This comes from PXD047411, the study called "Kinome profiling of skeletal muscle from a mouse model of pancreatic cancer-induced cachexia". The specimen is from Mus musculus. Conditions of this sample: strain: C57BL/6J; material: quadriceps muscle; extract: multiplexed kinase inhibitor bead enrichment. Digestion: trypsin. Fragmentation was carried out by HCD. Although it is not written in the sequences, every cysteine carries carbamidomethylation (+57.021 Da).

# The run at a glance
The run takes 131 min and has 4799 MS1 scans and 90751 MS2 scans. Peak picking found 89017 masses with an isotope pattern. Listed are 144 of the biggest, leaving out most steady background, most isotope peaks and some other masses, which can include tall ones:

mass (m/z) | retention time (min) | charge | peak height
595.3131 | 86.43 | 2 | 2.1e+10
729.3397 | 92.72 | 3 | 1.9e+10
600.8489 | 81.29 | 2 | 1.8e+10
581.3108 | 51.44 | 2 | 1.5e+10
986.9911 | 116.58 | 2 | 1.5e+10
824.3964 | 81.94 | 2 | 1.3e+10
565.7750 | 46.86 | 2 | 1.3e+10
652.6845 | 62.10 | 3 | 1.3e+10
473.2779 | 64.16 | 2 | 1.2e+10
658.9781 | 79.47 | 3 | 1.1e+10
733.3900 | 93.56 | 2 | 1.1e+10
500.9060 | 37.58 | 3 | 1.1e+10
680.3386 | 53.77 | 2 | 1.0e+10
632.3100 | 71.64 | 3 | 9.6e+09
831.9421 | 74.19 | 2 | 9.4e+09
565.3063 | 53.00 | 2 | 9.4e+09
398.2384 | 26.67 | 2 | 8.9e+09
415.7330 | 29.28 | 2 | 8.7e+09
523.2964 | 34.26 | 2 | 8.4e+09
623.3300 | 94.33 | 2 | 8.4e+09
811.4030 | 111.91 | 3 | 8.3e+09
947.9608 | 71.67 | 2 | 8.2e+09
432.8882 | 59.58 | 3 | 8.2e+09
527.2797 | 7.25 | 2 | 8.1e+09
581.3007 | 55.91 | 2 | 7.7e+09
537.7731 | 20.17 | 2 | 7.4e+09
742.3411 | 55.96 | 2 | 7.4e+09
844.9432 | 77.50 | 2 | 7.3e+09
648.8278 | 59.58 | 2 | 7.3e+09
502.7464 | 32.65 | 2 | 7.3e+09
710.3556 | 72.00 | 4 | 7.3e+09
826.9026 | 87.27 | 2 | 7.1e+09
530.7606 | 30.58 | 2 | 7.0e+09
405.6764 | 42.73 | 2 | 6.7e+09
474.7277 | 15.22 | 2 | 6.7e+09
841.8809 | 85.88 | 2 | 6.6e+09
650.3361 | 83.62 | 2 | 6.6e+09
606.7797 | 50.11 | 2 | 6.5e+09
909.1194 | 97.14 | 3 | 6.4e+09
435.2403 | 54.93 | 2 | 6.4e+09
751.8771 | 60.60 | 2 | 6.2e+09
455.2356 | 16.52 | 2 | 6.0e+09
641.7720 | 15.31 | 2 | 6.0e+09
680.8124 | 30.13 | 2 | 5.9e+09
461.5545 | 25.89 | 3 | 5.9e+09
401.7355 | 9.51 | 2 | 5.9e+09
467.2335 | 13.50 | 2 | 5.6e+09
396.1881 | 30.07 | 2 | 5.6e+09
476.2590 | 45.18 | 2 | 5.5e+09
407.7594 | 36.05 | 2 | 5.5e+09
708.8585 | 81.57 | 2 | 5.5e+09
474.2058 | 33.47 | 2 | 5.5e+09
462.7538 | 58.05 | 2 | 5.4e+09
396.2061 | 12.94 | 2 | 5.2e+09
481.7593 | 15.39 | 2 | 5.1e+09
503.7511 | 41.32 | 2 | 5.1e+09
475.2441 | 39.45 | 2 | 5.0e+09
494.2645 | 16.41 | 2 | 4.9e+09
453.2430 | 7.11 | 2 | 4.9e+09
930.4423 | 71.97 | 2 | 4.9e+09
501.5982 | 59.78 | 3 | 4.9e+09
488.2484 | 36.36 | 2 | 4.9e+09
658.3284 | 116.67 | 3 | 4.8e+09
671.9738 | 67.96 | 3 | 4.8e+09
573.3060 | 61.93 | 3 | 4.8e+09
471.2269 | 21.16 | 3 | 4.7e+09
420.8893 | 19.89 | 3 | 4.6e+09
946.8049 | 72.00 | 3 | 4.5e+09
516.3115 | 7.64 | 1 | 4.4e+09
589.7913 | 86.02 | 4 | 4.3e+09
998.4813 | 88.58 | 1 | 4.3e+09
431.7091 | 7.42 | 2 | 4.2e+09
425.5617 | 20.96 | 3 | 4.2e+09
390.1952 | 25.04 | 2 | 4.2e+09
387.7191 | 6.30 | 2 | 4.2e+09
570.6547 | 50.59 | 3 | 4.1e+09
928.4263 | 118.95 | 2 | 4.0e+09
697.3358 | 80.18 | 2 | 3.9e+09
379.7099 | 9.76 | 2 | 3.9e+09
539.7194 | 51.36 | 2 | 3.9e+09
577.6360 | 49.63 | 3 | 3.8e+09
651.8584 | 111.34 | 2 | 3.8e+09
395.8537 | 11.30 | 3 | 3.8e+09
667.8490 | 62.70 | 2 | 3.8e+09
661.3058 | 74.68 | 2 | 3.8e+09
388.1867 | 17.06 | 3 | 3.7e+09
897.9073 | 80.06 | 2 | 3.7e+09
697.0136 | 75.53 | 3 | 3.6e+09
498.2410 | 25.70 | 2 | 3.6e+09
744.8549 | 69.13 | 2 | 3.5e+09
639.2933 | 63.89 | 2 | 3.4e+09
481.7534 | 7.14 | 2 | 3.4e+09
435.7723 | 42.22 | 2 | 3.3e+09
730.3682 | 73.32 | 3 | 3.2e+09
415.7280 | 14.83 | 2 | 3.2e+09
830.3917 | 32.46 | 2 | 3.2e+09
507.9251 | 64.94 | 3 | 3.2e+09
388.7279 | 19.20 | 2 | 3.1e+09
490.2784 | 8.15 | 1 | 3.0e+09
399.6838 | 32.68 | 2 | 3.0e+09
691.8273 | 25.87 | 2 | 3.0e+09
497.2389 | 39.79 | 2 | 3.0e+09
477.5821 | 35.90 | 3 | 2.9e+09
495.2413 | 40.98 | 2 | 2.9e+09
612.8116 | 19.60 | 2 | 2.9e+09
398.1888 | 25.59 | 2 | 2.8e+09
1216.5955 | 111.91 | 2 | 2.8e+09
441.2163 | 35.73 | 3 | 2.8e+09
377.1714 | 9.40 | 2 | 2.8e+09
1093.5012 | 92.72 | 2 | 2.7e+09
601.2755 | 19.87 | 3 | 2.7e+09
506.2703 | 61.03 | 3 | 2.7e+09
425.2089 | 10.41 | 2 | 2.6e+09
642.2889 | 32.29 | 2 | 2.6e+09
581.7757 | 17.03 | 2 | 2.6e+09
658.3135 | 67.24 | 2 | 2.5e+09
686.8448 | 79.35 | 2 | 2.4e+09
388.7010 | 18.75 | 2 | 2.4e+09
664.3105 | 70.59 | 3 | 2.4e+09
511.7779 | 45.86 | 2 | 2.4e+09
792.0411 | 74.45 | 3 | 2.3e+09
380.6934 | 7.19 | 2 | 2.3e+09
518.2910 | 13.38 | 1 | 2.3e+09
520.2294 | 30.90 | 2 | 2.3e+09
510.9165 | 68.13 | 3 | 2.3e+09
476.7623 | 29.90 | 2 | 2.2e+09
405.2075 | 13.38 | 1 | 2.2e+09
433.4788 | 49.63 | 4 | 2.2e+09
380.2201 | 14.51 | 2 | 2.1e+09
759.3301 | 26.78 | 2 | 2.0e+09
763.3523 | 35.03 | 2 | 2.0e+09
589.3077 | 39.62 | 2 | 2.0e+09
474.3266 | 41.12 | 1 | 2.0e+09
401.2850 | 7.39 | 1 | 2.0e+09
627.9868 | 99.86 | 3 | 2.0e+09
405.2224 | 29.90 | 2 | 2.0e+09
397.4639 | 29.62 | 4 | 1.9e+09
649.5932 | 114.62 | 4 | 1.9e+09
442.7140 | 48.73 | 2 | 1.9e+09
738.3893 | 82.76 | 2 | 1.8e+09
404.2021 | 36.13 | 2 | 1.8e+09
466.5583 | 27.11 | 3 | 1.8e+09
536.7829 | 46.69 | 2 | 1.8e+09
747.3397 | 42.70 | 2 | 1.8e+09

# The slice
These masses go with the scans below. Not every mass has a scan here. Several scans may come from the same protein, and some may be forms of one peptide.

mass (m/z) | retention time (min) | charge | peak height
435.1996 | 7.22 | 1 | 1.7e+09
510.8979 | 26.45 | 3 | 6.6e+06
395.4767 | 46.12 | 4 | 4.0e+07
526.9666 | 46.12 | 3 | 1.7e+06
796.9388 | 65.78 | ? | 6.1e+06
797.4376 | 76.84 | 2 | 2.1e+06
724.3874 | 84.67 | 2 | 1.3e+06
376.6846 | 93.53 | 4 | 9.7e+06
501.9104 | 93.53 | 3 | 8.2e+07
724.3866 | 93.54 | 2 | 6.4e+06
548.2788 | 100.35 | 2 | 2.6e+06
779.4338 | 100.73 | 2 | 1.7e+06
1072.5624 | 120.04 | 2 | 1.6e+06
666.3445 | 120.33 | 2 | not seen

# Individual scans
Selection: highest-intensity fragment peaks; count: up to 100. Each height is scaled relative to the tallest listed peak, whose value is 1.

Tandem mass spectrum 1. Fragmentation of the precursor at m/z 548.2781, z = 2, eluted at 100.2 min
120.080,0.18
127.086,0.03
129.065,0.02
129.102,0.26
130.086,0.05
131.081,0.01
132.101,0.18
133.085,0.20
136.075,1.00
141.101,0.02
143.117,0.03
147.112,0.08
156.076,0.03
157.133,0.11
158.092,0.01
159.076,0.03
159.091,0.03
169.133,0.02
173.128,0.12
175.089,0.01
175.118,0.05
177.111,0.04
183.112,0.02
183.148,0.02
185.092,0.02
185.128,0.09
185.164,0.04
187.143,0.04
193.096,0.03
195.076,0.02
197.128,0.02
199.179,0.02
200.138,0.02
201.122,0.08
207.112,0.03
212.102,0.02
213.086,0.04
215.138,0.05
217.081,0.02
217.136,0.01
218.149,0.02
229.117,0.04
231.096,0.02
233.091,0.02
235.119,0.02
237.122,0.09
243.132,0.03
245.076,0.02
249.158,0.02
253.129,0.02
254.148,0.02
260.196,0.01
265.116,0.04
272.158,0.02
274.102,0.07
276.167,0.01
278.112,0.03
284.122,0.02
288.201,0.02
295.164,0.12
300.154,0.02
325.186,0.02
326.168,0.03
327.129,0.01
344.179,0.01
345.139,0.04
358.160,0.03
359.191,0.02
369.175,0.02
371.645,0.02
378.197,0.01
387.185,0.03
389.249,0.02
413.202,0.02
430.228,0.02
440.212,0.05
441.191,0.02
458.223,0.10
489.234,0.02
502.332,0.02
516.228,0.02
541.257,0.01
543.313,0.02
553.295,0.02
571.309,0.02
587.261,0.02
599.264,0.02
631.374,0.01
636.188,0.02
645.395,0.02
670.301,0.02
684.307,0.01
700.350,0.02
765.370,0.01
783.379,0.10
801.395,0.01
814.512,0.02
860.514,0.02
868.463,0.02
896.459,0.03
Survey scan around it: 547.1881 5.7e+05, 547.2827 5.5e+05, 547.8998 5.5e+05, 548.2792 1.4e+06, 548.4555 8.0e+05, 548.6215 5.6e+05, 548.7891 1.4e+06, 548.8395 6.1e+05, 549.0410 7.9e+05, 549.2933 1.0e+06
Fragment assignments: 132.101 = y1, 295.164 = y2, 185.128 = b2, 272.158 = b3, 458.223 = b5, 571.309 = b6, 700.350 = b7, 801.395 = b8, 378.197 = y3-H2O, 254.148 = b3-H2O, 325.186 = b4-H2O, 440.212 = b5-H2O, 553.295 = b6-H2O, 783.379 = b8-H2O, 157.133 = a2, 430.228 = a5, 543.313 = a6, 131.081 = int(AS-CO), 159.076 = int(AS), 201.122 = int(DI-CO), 213.086 = int(ET-H2O), 215.138 = int(IE-CO), 229.117 = int(DI), 231.096 = int(ET), 237.122 = int(TY-CO), 243.132 = int(IE), 265.116 = int(TY), 274.102 = int(SAD), 300.154 = int(ADI), 326.168 = int(IET-H2O), 344.179 = int(IET), 345.139 = int(ASAD), 358.160 = int(DIE), 387.185 = int(SADI), 136.075 = imm. Y
Candidate peptides:
#1 LASADIETYL, probability 99%

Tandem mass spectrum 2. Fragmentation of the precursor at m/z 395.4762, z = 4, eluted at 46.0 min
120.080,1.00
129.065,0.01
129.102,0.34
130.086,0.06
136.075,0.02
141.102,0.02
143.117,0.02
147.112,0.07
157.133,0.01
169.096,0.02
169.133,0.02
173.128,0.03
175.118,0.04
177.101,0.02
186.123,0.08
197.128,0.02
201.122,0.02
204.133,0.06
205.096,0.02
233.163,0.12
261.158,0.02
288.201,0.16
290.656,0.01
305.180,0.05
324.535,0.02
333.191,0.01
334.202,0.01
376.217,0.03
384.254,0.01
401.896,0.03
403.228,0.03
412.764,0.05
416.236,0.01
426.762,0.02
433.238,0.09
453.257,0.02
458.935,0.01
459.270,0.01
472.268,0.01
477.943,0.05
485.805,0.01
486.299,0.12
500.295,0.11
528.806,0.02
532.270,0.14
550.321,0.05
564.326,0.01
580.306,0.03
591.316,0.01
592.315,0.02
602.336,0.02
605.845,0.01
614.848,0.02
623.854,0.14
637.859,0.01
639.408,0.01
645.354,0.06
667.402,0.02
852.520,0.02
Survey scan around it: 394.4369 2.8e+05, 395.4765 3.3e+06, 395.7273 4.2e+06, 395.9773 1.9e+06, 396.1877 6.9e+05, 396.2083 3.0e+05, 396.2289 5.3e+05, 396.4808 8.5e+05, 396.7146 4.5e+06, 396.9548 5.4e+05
Fragment assignments: 147.112 = y1, 204.133 = y2, 305.180 = y3, 376.217 = y4, 433.238 = y5, 580.306 = y6, 290.656 = y6++, 550.321 = y10++, 623.854 = y11++, 416.236 = y11+++, 458.935 = y12+++, 477.943 = y13+++, 205.096 = b2, 333.191 = b3, 500.295 = b8++, 602.336 = b10++, 401.896 = b10+++, 637.859 = b11++, 129.102 = y1-H2O, 130.086 = y1-NH3, 186.123 = y2-H2O, 614.848 = y11-H2O++, 177.101 = a2, 129.065 = int(GA), 233.163 = int(FI-CO), 261.158 = int(FI), 120.080 = imm. F, 459.270 = y12+++ 13C
Candidate peptides:
#1 FGKFIRIHFGATGK, probability 99%

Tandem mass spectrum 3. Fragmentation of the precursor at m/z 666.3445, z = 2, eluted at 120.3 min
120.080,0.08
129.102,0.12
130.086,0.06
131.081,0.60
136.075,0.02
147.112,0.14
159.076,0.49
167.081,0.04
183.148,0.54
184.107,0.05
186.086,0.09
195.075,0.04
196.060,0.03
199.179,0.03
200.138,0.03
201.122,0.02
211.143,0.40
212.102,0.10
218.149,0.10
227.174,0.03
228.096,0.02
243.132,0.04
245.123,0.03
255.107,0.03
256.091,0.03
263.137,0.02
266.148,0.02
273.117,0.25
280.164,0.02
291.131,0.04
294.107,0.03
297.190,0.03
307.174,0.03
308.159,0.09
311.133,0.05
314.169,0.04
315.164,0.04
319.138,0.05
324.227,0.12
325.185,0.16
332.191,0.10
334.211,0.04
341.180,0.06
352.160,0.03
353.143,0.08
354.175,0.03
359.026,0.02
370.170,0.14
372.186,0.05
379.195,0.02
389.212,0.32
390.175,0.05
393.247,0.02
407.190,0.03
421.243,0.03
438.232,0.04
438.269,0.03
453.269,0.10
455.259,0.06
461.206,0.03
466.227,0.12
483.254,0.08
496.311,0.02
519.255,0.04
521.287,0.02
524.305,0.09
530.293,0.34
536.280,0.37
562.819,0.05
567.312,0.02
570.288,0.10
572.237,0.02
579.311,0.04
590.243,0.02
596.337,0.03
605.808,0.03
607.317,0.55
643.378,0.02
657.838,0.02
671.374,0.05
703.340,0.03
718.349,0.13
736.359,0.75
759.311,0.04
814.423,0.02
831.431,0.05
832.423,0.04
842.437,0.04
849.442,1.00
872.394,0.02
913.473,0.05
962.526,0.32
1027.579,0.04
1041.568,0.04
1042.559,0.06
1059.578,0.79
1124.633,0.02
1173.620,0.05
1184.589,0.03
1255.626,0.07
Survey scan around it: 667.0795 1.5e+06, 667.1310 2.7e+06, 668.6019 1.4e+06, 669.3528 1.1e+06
Fragment assignments: 147.112 = y1, 218.149 = y2, 332.191 = y3, 389.212 = y4, 536.280 = y5, 607.317 = y6, 736.359 = y7, 849.442 = y8, 962.526 = y9, 1059.578 = y10, 530.293 = y10++, 1173.620 = y11, 159.076 = b2, 273.117 = b3, 370.170 = b4, 483.254 = b5, 596.337 = b6, 129.102 = y1-H2O, 130.086 = y1-NH3, 200.138 = y2-H2O, 201.122 = y2-NH3, 315.164 = y3-NH3, 372.186 = y4-NH3, 519.255 = y5-NH3, 718.349 = y7-H2O, 831.431 = y8-H2O, 832.423 = y8-NH3, 1041.568 = y10-H2O, 1042.559 = y10-NH3, 521.287 = y10-H2O++, 255.107 = b3-H2O, 256.091 = b3-NH3, 352.160 = b4-H2O, 353.143 = b4-NH3, 466.227 = b5-NH3, 579.311 = b6-NH3, 131.081 = a2, 245.123 = a3, 455.259 = a5, 657.838 = prec-NH3++, 183.148 = int(PL-CO), 184.107 = int(NP-CO), 186.086 = int(AN), 199.179 = int(LL-CO), 211.143 = int(PL), 212.102 = int(NP), 227.174 = int(LL), 243.132 = int(LE), 314.169 = int(LEA), 319.138 = int(FGN), 324.227 = int(PLL), 325.185 = int(NPL), 390.175 = int(AFGN), 438.269 = int(NPLL), 453.269 = int(PLLE), 524.305 = int(PLLEA), 671.374 = int(PLLEAF), 120.080 = imm. F
Candidate peptides:
#1 SANPLLEAFGNAK, probability 99%

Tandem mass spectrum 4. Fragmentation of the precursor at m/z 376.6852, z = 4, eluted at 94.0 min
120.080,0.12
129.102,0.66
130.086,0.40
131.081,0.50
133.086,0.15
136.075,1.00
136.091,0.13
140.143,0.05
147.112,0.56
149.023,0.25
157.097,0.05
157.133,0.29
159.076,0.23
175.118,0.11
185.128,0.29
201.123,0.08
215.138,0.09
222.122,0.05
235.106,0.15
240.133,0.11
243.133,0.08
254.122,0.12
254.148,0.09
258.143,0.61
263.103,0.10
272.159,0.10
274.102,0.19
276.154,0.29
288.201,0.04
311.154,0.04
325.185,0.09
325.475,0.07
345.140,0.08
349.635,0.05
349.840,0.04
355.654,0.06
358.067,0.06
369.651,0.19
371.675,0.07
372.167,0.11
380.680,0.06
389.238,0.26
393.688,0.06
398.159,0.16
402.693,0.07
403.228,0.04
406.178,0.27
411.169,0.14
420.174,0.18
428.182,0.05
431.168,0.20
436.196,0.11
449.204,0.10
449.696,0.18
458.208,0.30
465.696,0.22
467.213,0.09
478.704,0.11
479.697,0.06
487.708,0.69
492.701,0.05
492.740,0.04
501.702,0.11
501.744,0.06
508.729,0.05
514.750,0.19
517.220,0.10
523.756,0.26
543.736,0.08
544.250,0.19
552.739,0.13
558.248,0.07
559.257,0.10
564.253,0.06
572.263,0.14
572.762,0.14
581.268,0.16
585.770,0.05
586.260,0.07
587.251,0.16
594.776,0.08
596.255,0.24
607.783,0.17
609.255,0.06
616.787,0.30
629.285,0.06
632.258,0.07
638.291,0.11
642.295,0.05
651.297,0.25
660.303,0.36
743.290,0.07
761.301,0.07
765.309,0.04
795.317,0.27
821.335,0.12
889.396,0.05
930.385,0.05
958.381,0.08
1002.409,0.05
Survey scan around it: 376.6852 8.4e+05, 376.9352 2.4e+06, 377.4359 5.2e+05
Fragment assignments: -
Candidate peptides: unidentified

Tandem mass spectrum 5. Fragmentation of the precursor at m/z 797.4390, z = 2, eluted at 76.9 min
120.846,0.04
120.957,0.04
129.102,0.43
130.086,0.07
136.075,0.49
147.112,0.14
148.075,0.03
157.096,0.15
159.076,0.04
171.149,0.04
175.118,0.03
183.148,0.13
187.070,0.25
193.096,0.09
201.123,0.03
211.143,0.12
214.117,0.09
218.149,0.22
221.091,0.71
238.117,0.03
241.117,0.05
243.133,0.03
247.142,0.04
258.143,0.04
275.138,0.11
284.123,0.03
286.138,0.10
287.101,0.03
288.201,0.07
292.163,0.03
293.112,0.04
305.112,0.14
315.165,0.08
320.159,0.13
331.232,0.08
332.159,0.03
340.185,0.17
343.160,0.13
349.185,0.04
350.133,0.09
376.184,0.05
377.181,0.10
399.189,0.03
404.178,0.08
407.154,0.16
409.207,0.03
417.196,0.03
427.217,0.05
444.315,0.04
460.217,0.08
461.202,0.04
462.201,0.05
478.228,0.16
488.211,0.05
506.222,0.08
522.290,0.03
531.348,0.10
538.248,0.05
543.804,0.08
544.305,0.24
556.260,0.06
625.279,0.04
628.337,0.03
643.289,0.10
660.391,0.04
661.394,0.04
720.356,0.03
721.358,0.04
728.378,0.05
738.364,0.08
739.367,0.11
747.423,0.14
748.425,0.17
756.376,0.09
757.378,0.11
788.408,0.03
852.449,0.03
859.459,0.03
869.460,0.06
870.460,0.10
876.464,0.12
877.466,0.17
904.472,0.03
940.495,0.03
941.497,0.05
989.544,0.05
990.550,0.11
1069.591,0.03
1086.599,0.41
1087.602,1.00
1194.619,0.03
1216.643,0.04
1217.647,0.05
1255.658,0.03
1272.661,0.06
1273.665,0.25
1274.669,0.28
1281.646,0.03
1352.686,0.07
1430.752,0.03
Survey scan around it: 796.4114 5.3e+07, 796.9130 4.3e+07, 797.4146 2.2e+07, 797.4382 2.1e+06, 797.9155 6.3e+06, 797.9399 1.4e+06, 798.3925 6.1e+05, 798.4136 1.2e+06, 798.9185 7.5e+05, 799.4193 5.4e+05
Fragment assignments: 147.112 = y1, 1194.619 = y10, 1281.646 = y11, 1352.686 = y12, 129.102 = y1-H2O, 130.086 = y1-NH3, 258.143 = y2-H2O, 748.425 = y6-H2O, 877.466 = y7-H2O, 990.550 = y8-H2O, 1430.752 = b13-NH3, 136.075 = imm. Y
Candidate peptides:
#1 KLASADIETYLLEK, probability 50%

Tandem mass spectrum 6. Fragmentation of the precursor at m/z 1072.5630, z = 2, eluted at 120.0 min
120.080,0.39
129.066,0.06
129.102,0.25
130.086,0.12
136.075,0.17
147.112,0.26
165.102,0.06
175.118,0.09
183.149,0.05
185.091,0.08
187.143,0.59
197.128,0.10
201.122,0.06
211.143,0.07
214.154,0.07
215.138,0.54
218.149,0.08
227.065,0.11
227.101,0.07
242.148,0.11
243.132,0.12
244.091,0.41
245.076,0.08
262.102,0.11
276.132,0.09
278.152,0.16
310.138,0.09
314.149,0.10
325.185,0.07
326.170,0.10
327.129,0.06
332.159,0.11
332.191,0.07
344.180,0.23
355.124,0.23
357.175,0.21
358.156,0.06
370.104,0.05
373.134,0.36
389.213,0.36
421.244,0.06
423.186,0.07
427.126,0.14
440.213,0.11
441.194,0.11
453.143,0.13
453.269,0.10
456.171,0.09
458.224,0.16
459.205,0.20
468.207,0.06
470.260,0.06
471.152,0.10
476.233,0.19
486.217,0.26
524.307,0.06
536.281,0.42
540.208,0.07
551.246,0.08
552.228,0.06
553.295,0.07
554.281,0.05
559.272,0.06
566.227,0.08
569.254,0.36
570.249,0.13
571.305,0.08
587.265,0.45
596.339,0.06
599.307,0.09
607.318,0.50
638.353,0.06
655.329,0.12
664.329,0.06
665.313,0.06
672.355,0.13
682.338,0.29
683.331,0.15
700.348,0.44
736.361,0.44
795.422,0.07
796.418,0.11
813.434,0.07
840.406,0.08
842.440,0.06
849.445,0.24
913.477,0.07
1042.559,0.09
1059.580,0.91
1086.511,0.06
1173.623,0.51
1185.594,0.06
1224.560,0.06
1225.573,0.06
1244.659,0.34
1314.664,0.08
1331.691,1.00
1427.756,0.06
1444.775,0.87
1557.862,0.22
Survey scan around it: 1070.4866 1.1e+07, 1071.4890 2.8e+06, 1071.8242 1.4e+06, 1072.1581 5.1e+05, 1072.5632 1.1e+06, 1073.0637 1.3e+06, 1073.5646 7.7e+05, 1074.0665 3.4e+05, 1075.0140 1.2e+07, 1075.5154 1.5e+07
Against scan 3, this peptide measures about 812.44 Da heavier. Shared peaks include that scan's y3, y4, y5, y6, y7, y8, y10 and y11.
Fragment assignments: 147.112 = y1, 218.149 = y2, 332.191 = y3, 389.213 = y4, 536.281 = y5, 607.318 = y6, 736.361 = y7, 849.445 = y8, 1059.580 = y10, 1173.623 = y11, 1244.659 = y12, 1331.691 = y13, 1444.775 = y14, 1557.862 = y15, 215.138 = b2, 344.180 = b3, 459.205 = b4, 587.265 = b5, 700.348 = b6, 813.434 = b7, 129.102 = y1-H2O, 130.086 = y1-NH3, 201.122 = y2-NH3, 1042.559 = y10-NH3, 1314.664 = y13-NH3, 1427.756 = y14-NH3, 197.128 = b2-H2O, 326.170 = b3-H2O, 441.194 = b4-H2O, 569.254 = b5-H2O, 682.338 = b6-H2O, 795.422 = b7-H2O, 187.143 = a2, 559.272 = a5, 672.355 = a6, 183.149 = int(PL-CO), 211.143 = int(PL), 214.154 = int(QI-CO), 227.065 = int(ED-H2O), 242.148 = int(QI), 243.132 = int(LE), 244.091 = int(DQ), 245.076 = int(ED), 276.132 = int(AFG), 325.185 = int(NPL), 355.124 = int(EDQ-H2O), 357.175 = int(DQI), 373.134 = int(EDQ), 453.269 = int(PLLE), 470.260 = int(DQII), 486.217 = int(LEDQ), 524.307 = int(PLLEA), 120.080 = imm. F
Candidate peptides:
#1 TLEDQIISANPLLEAFGNAK, probability 99%

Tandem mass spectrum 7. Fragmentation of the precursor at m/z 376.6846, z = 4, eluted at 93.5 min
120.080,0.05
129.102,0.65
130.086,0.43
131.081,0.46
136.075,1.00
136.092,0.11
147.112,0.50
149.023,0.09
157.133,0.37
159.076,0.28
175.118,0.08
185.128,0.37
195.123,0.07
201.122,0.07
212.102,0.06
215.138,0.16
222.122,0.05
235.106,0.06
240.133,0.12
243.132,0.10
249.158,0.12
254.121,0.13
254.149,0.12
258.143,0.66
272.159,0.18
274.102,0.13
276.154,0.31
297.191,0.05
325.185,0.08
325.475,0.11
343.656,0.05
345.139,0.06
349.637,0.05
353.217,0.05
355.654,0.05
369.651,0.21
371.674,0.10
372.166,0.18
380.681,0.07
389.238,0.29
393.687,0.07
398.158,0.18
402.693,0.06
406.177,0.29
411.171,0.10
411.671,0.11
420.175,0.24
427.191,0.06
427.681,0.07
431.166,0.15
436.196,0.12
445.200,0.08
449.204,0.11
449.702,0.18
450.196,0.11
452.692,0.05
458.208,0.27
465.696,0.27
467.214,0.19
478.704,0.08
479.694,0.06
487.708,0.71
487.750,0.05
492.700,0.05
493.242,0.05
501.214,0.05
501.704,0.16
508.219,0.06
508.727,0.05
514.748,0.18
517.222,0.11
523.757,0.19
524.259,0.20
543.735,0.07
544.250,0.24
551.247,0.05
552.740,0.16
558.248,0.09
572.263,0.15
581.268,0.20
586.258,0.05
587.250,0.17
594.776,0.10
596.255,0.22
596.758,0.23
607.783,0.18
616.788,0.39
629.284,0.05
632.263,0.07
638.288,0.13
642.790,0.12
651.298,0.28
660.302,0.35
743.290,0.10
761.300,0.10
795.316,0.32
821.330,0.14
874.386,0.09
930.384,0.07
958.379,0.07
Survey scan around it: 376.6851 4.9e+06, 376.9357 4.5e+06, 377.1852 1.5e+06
Fragment assignments: 147.112 = y1, 276.154 = y2, 389.238 = y3, 195.123 = y3++, 467.214 = y7++, 523.757 = y8++, 581.268 = y9++, 616.788 = y10++, 660.302 = y11++, 185.128 = b2, 272.159 = b3, 129.102 = y1-H2O, 130.086 = y1-NH3, 258.143 = y2-H2O, 458.208 = y7-H2O++, 514.748 = y8-H2O++, 572.263 = y9-H2O++, 607.783 = y10-H2O++, 651.298 = y11-H2O++, 254.149 = b3-H2O, 325.185 = b4-H2O, 821.330 = b8-H2O, 157.133 = a2, 131.081 = int(AS-CO), 159.076 = int(AS), 215.138 = int(LE-CO), 243.132 = int(LE), 274.102 = int(SAD), 345.139 = int(ASAD), 136.075 = imm. Y, 524.259 = y8++ 13C
Candidate peptides:
#1 LASADIETYLLEK with a calcium ion in place of two protons (+37.947 Da) (unlocalised), probability 90%

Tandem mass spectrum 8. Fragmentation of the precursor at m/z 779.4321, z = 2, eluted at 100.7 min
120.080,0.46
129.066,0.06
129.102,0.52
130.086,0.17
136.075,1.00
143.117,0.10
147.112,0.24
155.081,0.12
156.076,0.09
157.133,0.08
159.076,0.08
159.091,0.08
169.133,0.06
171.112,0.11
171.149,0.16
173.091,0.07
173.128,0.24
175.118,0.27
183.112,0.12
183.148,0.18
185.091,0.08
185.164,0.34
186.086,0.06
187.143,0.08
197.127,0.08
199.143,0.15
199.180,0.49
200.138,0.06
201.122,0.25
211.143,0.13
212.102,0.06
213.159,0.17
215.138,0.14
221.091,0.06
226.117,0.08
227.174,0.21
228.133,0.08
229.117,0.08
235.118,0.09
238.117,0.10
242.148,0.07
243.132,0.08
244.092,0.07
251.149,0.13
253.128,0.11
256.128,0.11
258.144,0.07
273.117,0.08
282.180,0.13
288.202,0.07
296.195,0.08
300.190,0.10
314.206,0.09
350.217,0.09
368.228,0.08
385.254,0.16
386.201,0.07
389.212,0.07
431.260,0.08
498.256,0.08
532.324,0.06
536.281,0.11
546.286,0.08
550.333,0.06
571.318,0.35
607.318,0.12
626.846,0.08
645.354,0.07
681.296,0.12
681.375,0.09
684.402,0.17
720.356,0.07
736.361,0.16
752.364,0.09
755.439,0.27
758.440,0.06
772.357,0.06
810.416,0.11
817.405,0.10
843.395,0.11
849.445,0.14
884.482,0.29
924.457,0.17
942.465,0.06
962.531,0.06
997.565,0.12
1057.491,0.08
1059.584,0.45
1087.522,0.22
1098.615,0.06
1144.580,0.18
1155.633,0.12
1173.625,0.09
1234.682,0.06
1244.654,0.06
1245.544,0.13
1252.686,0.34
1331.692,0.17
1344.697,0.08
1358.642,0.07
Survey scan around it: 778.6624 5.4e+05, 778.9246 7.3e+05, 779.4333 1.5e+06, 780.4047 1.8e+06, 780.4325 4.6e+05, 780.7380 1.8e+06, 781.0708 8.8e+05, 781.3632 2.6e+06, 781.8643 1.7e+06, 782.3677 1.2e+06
Compared with scan 3, this peptide measures about 226.18 Da heavier. The peaks in common include that scan's y4, y5, y6, y7, y8, y9, y10 and y11.
Fragment assignments: 147.112 = y1, 389.212 = y4, 536.281 = y5, 607.318 = y6, 736.361 = y7, 849.445 = y8, 962.531 = y9, 1059.584 = y10, 1173.625 = y11, 1244.654 = y12, 1331.692 = y13, 227.174 = b2, 314.206 = b3, 129.102 = y1-H2O, 130.086 = y1-NH3, 200.138 = y2-H2O, 201.122 = y2-NH3, 296.195 = b3-H2O, 199.180 = a2, 273.117 = int(SAN), 386.201 = int(ISAN), 120.080 = imm. F
Candidate peptides:
#1 IISANPLLEAFGNAK, probability 99%

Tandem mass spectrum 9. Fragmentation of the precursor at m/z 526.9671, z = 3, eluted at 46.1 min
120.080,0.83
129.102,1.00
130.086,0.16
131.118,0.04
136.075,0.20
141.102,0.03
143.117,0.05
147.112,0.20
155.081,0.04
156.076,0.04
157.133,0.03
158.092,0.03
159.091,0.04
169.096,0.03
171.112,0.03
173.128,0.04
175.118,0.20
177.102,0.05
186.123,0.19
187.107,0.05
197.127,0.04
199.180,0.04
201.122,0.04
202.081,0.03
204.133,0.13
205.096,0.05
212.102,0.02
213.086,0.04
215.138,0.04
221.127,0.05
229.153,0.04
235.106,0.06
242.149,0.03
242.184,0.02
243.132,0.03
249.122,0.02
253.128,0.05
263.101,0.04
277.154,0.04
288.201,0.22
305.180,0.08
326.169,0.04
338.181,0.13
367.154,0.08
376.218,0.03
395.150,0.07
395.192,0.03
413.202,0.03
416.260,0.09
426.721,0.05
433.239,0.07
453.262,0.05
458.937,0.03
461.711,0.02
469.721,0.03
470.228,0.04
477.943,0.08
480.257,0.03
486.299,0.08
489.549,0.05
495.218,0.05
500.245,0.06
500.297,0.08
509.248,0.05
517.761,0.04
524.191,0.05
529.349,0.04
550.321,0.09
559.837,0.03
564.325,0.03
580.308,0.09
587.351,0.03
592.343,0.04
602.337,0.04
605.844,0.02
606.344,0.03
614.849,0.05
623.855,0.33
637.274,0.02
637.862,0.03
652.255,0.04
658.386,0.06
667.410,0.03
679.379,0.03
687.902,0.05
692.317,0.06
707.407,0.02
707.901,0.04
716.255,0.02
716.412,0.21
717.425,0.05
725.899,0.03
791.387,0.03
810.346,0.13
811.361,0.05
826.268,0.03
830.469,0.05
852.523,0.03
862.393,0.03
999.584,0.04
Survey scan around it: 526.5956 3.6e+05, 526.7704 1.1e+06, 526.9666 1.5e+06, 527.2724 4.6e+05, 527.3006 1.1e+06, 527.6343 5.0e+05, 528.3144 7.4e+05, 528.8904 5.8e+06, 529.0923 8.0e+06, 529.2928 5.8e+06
Same neutral mass as scan 2, at another charge and at about the same time. Recurring here: scan 2's y3, y4, y5, y6, y10++, y11++, y12+++ and y13+++.
Fragment assignments: 147.112 = y1, 204.133 = y2, 305.180 = y3, 376.218 = y4, 433.239 = y5, 580.308 = y6, 550.321 = y10++, 623.855 = y11++, 687.902 = y12++, 458.937 = y12+++, 716.412 = y13++, 477.943 = y13+++, 205.096 = b2, 480.257 = b4, 999.584 = b8, 500.297 = b8++, 602.337 = b10++, 637.862 = b11++, 129.102 = y1-H2O, 130.086 = y1-NH3, 186.123 = y2-H2O, 187.107 = y2-NH3, 614.849 = y11-H2O++, 707.407 = y13-H2O++, 158.092 = b3-H2O++, 679.379 = b12-H2O++, 177.102 = a2, 120.080 = imm. F
Candidate peptides:
#1 FGKFIRIHFGATGK, probability 99%

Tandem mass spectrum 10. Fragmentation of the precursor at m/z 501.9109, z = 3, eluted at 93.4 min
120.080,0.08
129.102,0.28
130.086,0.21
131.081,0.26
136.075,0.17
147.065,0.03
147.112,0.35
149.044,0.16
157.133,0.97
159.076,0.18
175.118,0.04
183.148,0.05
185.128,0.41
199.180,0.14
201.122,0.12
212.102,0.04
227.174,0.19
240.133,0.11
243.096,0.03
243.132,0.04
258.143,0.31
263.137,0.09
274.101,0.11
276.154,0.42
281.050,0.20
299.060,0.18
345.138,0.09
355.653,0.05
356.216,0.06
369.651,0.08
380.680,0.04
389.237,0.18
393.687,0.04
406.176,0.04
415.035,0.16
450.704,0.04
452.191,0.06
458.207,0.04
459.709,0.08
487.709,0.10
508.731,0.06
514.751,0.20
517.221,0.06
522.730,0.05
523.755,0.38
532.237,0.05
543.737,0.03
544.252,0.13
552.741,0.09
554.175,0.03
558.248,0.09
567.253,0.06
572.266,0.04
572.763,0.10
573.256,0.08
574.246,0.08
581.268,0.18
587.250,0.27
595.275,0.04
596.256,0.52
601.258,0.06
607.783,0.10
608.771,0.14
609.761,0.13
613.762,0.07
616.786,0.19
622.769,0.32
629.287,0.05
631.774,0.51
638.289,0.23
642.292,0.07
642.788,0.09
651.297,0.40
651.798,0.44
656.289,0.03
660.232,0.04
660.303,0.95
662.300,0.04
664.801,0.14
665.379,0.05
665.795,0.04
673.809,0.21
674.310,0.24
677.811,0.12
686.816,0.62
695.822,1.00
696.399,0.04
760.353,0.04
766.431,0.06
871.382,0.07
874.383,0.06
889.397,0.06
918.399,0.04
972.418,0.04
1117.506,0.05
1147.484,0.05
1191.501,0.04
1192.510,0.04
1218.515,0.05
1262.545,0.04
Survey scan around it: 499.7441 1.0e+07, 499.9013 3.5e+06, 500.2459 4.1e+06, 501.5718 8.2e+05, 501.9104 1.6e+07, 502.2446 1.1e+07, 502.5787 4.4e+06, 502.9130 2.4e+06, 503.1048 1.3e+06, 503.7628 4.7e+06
The same neutral mass as scan 7, at another charge and at about the same time. Recurring here: scan 7's b2, y1, y2, y3, y8++, y9++, y10++ and y11++.
Fragment assignments: 147.112 = y1, 276.154 = y2, 389.237 = y3, 665.379 = y5, 766.431 = y6, 523.755 = y8++, 581.268 = y9++, 616.786 = y10++, 660.303 = y11++, 695.822 = y12++, 185.128 = b2, 129.102 = y1-H2O, 130.086 = y1-NH3, 258.143 = y2-H2O, 458.207 = y7-H2O++, 514.751 = y8-H2O++, 572.266 = y9-H2O++, 607.783 = y10-H2O++, 651.297 = y11-H2O++, 686.816 = y12-H2O++, 157.133 = a2, 131.081 = int(AS-CO), 159.076 = int(AS), 199.180 = int(LL-CO), 227.174 = int(LL), 243.132 = int(LE), 274.101 = int(SAD), 345.138 = int(ASAD), 356.216 = int(LLE), 136.075 = imm. Y, 651.798 = y11-H2O++ 13C
Candidate peptides:
#1 LASADIETYLLEK and a calcium ion in place of two protons (+37.947 Da), position not fixed by the fragments, probability 90%

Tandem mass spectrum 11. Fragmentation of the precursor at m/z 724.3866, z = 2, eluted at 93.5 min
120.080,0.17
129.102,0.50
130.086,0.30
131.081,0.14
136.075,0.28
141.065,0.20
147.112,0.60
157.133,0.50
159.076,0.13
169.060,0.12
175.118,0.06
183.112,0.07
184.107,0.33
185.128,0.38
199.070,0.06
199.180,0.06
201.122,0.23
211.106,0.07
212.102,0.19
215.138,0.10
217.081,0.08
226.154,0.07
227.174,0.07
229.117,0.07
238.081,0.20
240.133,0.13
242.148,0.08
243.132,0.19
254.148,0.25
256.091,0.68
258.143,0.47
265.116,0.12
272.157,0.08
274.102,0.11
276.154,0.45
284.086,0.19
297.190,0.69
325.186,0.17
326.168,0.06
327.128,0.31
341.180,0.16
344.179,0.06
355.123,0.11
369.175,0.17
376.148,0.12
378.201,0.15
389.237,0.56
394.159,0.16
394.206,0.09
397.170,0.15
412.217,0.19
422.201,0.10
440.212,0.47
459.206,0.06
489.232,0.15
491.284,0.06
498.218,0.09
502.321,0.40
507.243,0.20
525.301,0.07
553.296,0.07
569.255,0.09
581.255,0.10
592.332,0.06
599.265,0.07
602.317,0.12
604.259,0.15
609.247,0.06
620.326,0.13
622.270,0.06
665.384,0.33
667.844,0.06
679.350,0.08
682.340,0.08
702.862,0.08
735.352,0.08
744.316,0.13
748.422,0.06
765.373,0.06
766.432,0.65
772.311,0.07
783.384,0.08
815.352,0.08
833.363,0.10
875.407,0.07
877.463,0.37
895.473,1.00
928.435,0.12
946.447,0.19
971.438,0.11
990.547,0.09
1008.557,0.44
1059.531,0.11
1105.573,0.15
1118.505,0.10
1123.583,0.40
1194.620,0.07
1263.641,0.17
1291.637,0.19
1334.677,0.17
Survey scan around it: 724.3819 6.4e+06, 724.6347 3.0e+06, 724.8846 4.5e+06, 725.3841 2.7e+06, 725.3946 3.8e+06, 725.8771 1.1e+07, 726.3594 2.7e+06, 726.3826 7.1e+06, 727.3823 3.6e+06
Fragment assignments: 147.112 = y1, 276.154 = y2, 389.237 = y3, 502.321 = y4, 665.384 = y5, 766.432 = y6, 895.473 = y7, 1008.557 = y8, 1123.583 = y9, 1194.620 = y10, 1263.641 = y11, 1334.677 = y12, 667.844 = y12++, 185.128 = b2, 254.148 = b3, 325.186 = b4, 440.212 = b5, 553.296 = b6, 682.340 = b7, 783.384 = b8, 946.447 = b9, 1059.531 = b10, 129.102 = y1-H2O, 130.086 = y1-NH3, 258.143 = y2-H2O, 748.422 = y6-H2O, 877.463 = y7-H2O, 990.547 = y8-H2O, 1105.573 = y9-H2O, 422.201 = b5-H2O, 765.373 = b8-H2O, 928.435 = b9-H2O, 157.133 = a2, 226.154 = a3, 297.190 = a4, 412.217 = a5, 525.301 = a6, 141.065 = int(AS[Dehydrated]), 199.180 = int(LL-CO), 201.122 = int(DI-CO), 212.102 = int(AS[Dehydrated]A), 215.138 = int(IE-CO), 227.174 = int(LL), 229.117 = int(DI), 238.081 = int(S[Dehydrated]AD-H2O), 243.132 = int(IE), 256.091 = int(S[Dehydrated]AD), 265.116 = int(TY), 326.168 = int(IET-H2O), 327.128 = int(AS[Dehydrated]AD), 344.179 = int(IET), 369.175 = int(S[Dehydrated]ADI), 376.148 = int(ETY-H2O), 378.201 = int(TYL), 394.159 = int(ETY), 459.206 = int(DIET), 491.284 = int(TYLL), 507.243 = int(IETY), 136.075 = imm. Y
Candidate peptides:
#1 LAS[Dehydrated]ADIETYLLEK, probability 50%
#2 LASAD[Dehydrated]IETYLLEK, probability 40%
These differ only in where the modification sits.

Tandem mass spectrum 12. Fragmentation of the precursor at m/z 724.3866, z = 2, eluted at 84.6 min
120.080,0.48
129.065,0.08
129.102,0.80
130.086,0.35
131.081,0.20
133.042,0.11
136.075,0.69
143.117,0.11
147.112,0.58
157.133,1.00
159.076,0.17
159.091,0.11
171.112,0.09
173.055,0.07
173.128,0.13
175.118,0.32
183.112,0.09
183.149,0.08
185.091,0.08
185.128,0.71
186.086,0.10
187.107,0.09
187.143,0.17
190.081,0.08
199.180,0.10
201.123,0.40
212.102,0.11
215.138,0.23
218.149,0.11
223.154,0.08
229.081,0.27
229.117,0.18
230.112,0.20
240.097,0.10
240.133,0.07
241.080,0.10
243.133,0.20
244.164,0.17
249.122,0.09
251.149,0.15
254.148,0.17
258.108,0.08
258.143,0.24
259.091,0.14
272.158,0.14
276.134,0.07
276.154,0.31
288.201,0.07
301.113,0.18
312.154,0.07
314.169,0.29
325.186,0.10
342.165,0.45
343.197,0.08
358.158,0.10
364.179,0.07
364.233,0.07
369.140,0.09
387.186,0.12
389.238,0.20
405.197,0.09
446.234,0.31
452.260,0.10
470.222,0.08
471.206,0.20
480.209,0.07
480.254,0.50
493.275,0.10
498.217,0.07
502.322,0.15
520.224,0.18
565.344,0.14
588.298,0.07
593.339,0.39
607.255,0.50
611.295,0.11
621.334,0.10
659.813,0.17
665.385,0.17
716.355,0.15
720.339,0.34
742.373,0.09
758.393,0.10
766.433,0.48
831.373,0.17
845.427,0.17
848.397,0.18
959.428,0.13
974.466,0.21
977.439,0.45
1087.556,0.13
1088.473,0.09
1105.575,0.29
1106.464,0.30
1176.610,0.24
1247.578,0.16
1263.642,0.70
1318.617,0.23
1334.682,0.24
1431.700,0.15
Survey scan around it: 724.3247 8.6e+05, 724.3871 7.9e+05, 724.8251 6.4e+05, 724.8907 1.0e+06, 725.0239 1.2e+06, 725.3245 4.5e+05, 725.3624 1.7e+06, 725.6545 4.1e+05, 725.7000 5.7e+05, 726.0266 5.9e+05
Against scan 7, the neutral mass is about 55.95 Da lighter. Shared peaks include that scan's b2, b3, y1, y2 and y3.
Fragment assignments: 147.112 = y1, 276.154 = y2, 389.238 = y3, 502.322 = y4, 665.385 = y5, 766.433 = y6, 1105.575 = y9, 1176.610 = y10, 1263.642 = y11, 1334.682 = y12, 185.128 = b2, 272.158 = b3, 343.197 = b4, 129.102 = y1-H2O, 130.086 = y1-NH3, 258.143 = y2-H2O, 1087.556 = y9-H2O, 254.148 = b3-H2O, 325.186 = b4-H2O, 157.133 = a2, 244.164 = a3, 212.102 = int(ASA-H2O), 230.112 = int(ASA), 136.075 = imm. Y
Candidate peptides:
#1 LASAD[Dehydrated]IETYLLEK, probability 65%
#2 LASADIE[Dehydrated]TYLLEK, probability 20%
These differ only in where the modification sits.

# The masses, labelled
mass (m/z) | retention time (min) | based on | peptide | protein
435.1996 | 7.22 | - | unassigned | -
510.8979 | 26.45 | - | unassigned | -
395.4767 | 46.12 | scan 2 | FGKFIRIHFGATGK | Myh4 (or a close relative)
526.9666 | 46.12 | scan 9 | FGKFIRIHFGATGK | Myh4 (or a close relative)
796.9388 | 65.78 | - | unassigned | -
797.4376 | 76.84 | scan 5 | KLASADIETYLLEK (only a guess) | Myh4 (or a close relative), if the peptide is right
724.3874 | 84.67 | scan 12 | LASAD[Dehydrated]IETYLLEK (site uncertain) | Myh4 (or a close relative)
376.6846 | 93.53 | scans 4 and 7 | LASADIETYLLEK plus a calcium ion in place of two protons (+37.947 Da), site not determined | Myh4 (or a close relative)
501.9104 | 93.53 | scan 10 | LASADIETYLLEK and a calcium ion in place of two protons (+37.947 Da), position not fixed by the fragments | Myh4 (or a close relative)
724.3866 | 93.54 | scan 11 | LAS[Dehydrated]ADIETYLLEK (site uncertain) | Myh4 (or a close relative)
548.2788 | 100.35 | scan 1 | LASADIETYL | Myh4 (or a close relative)
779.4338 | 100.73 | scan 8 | IISANPLLEAFGNAK | Myh4 (or a close relative)
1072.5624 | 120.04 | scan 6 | TLEDQIISANPLLEAFGNAK | Myh4 (or a close relative)
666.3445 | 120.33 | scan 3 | SANPLLEAFGNAK | Myh4 (or a close relative)

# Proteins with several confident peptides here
- Scans 1, 2, 3, 6, 7, 8, 9, 10, 11 and 12: 6 peptides of Myosin-4 (Myh4, Q5SX39). These scans cover residues 218-237 and 247-273 of its 1939 residues. Each could also come from a close relative. Scan 5 may belong here too.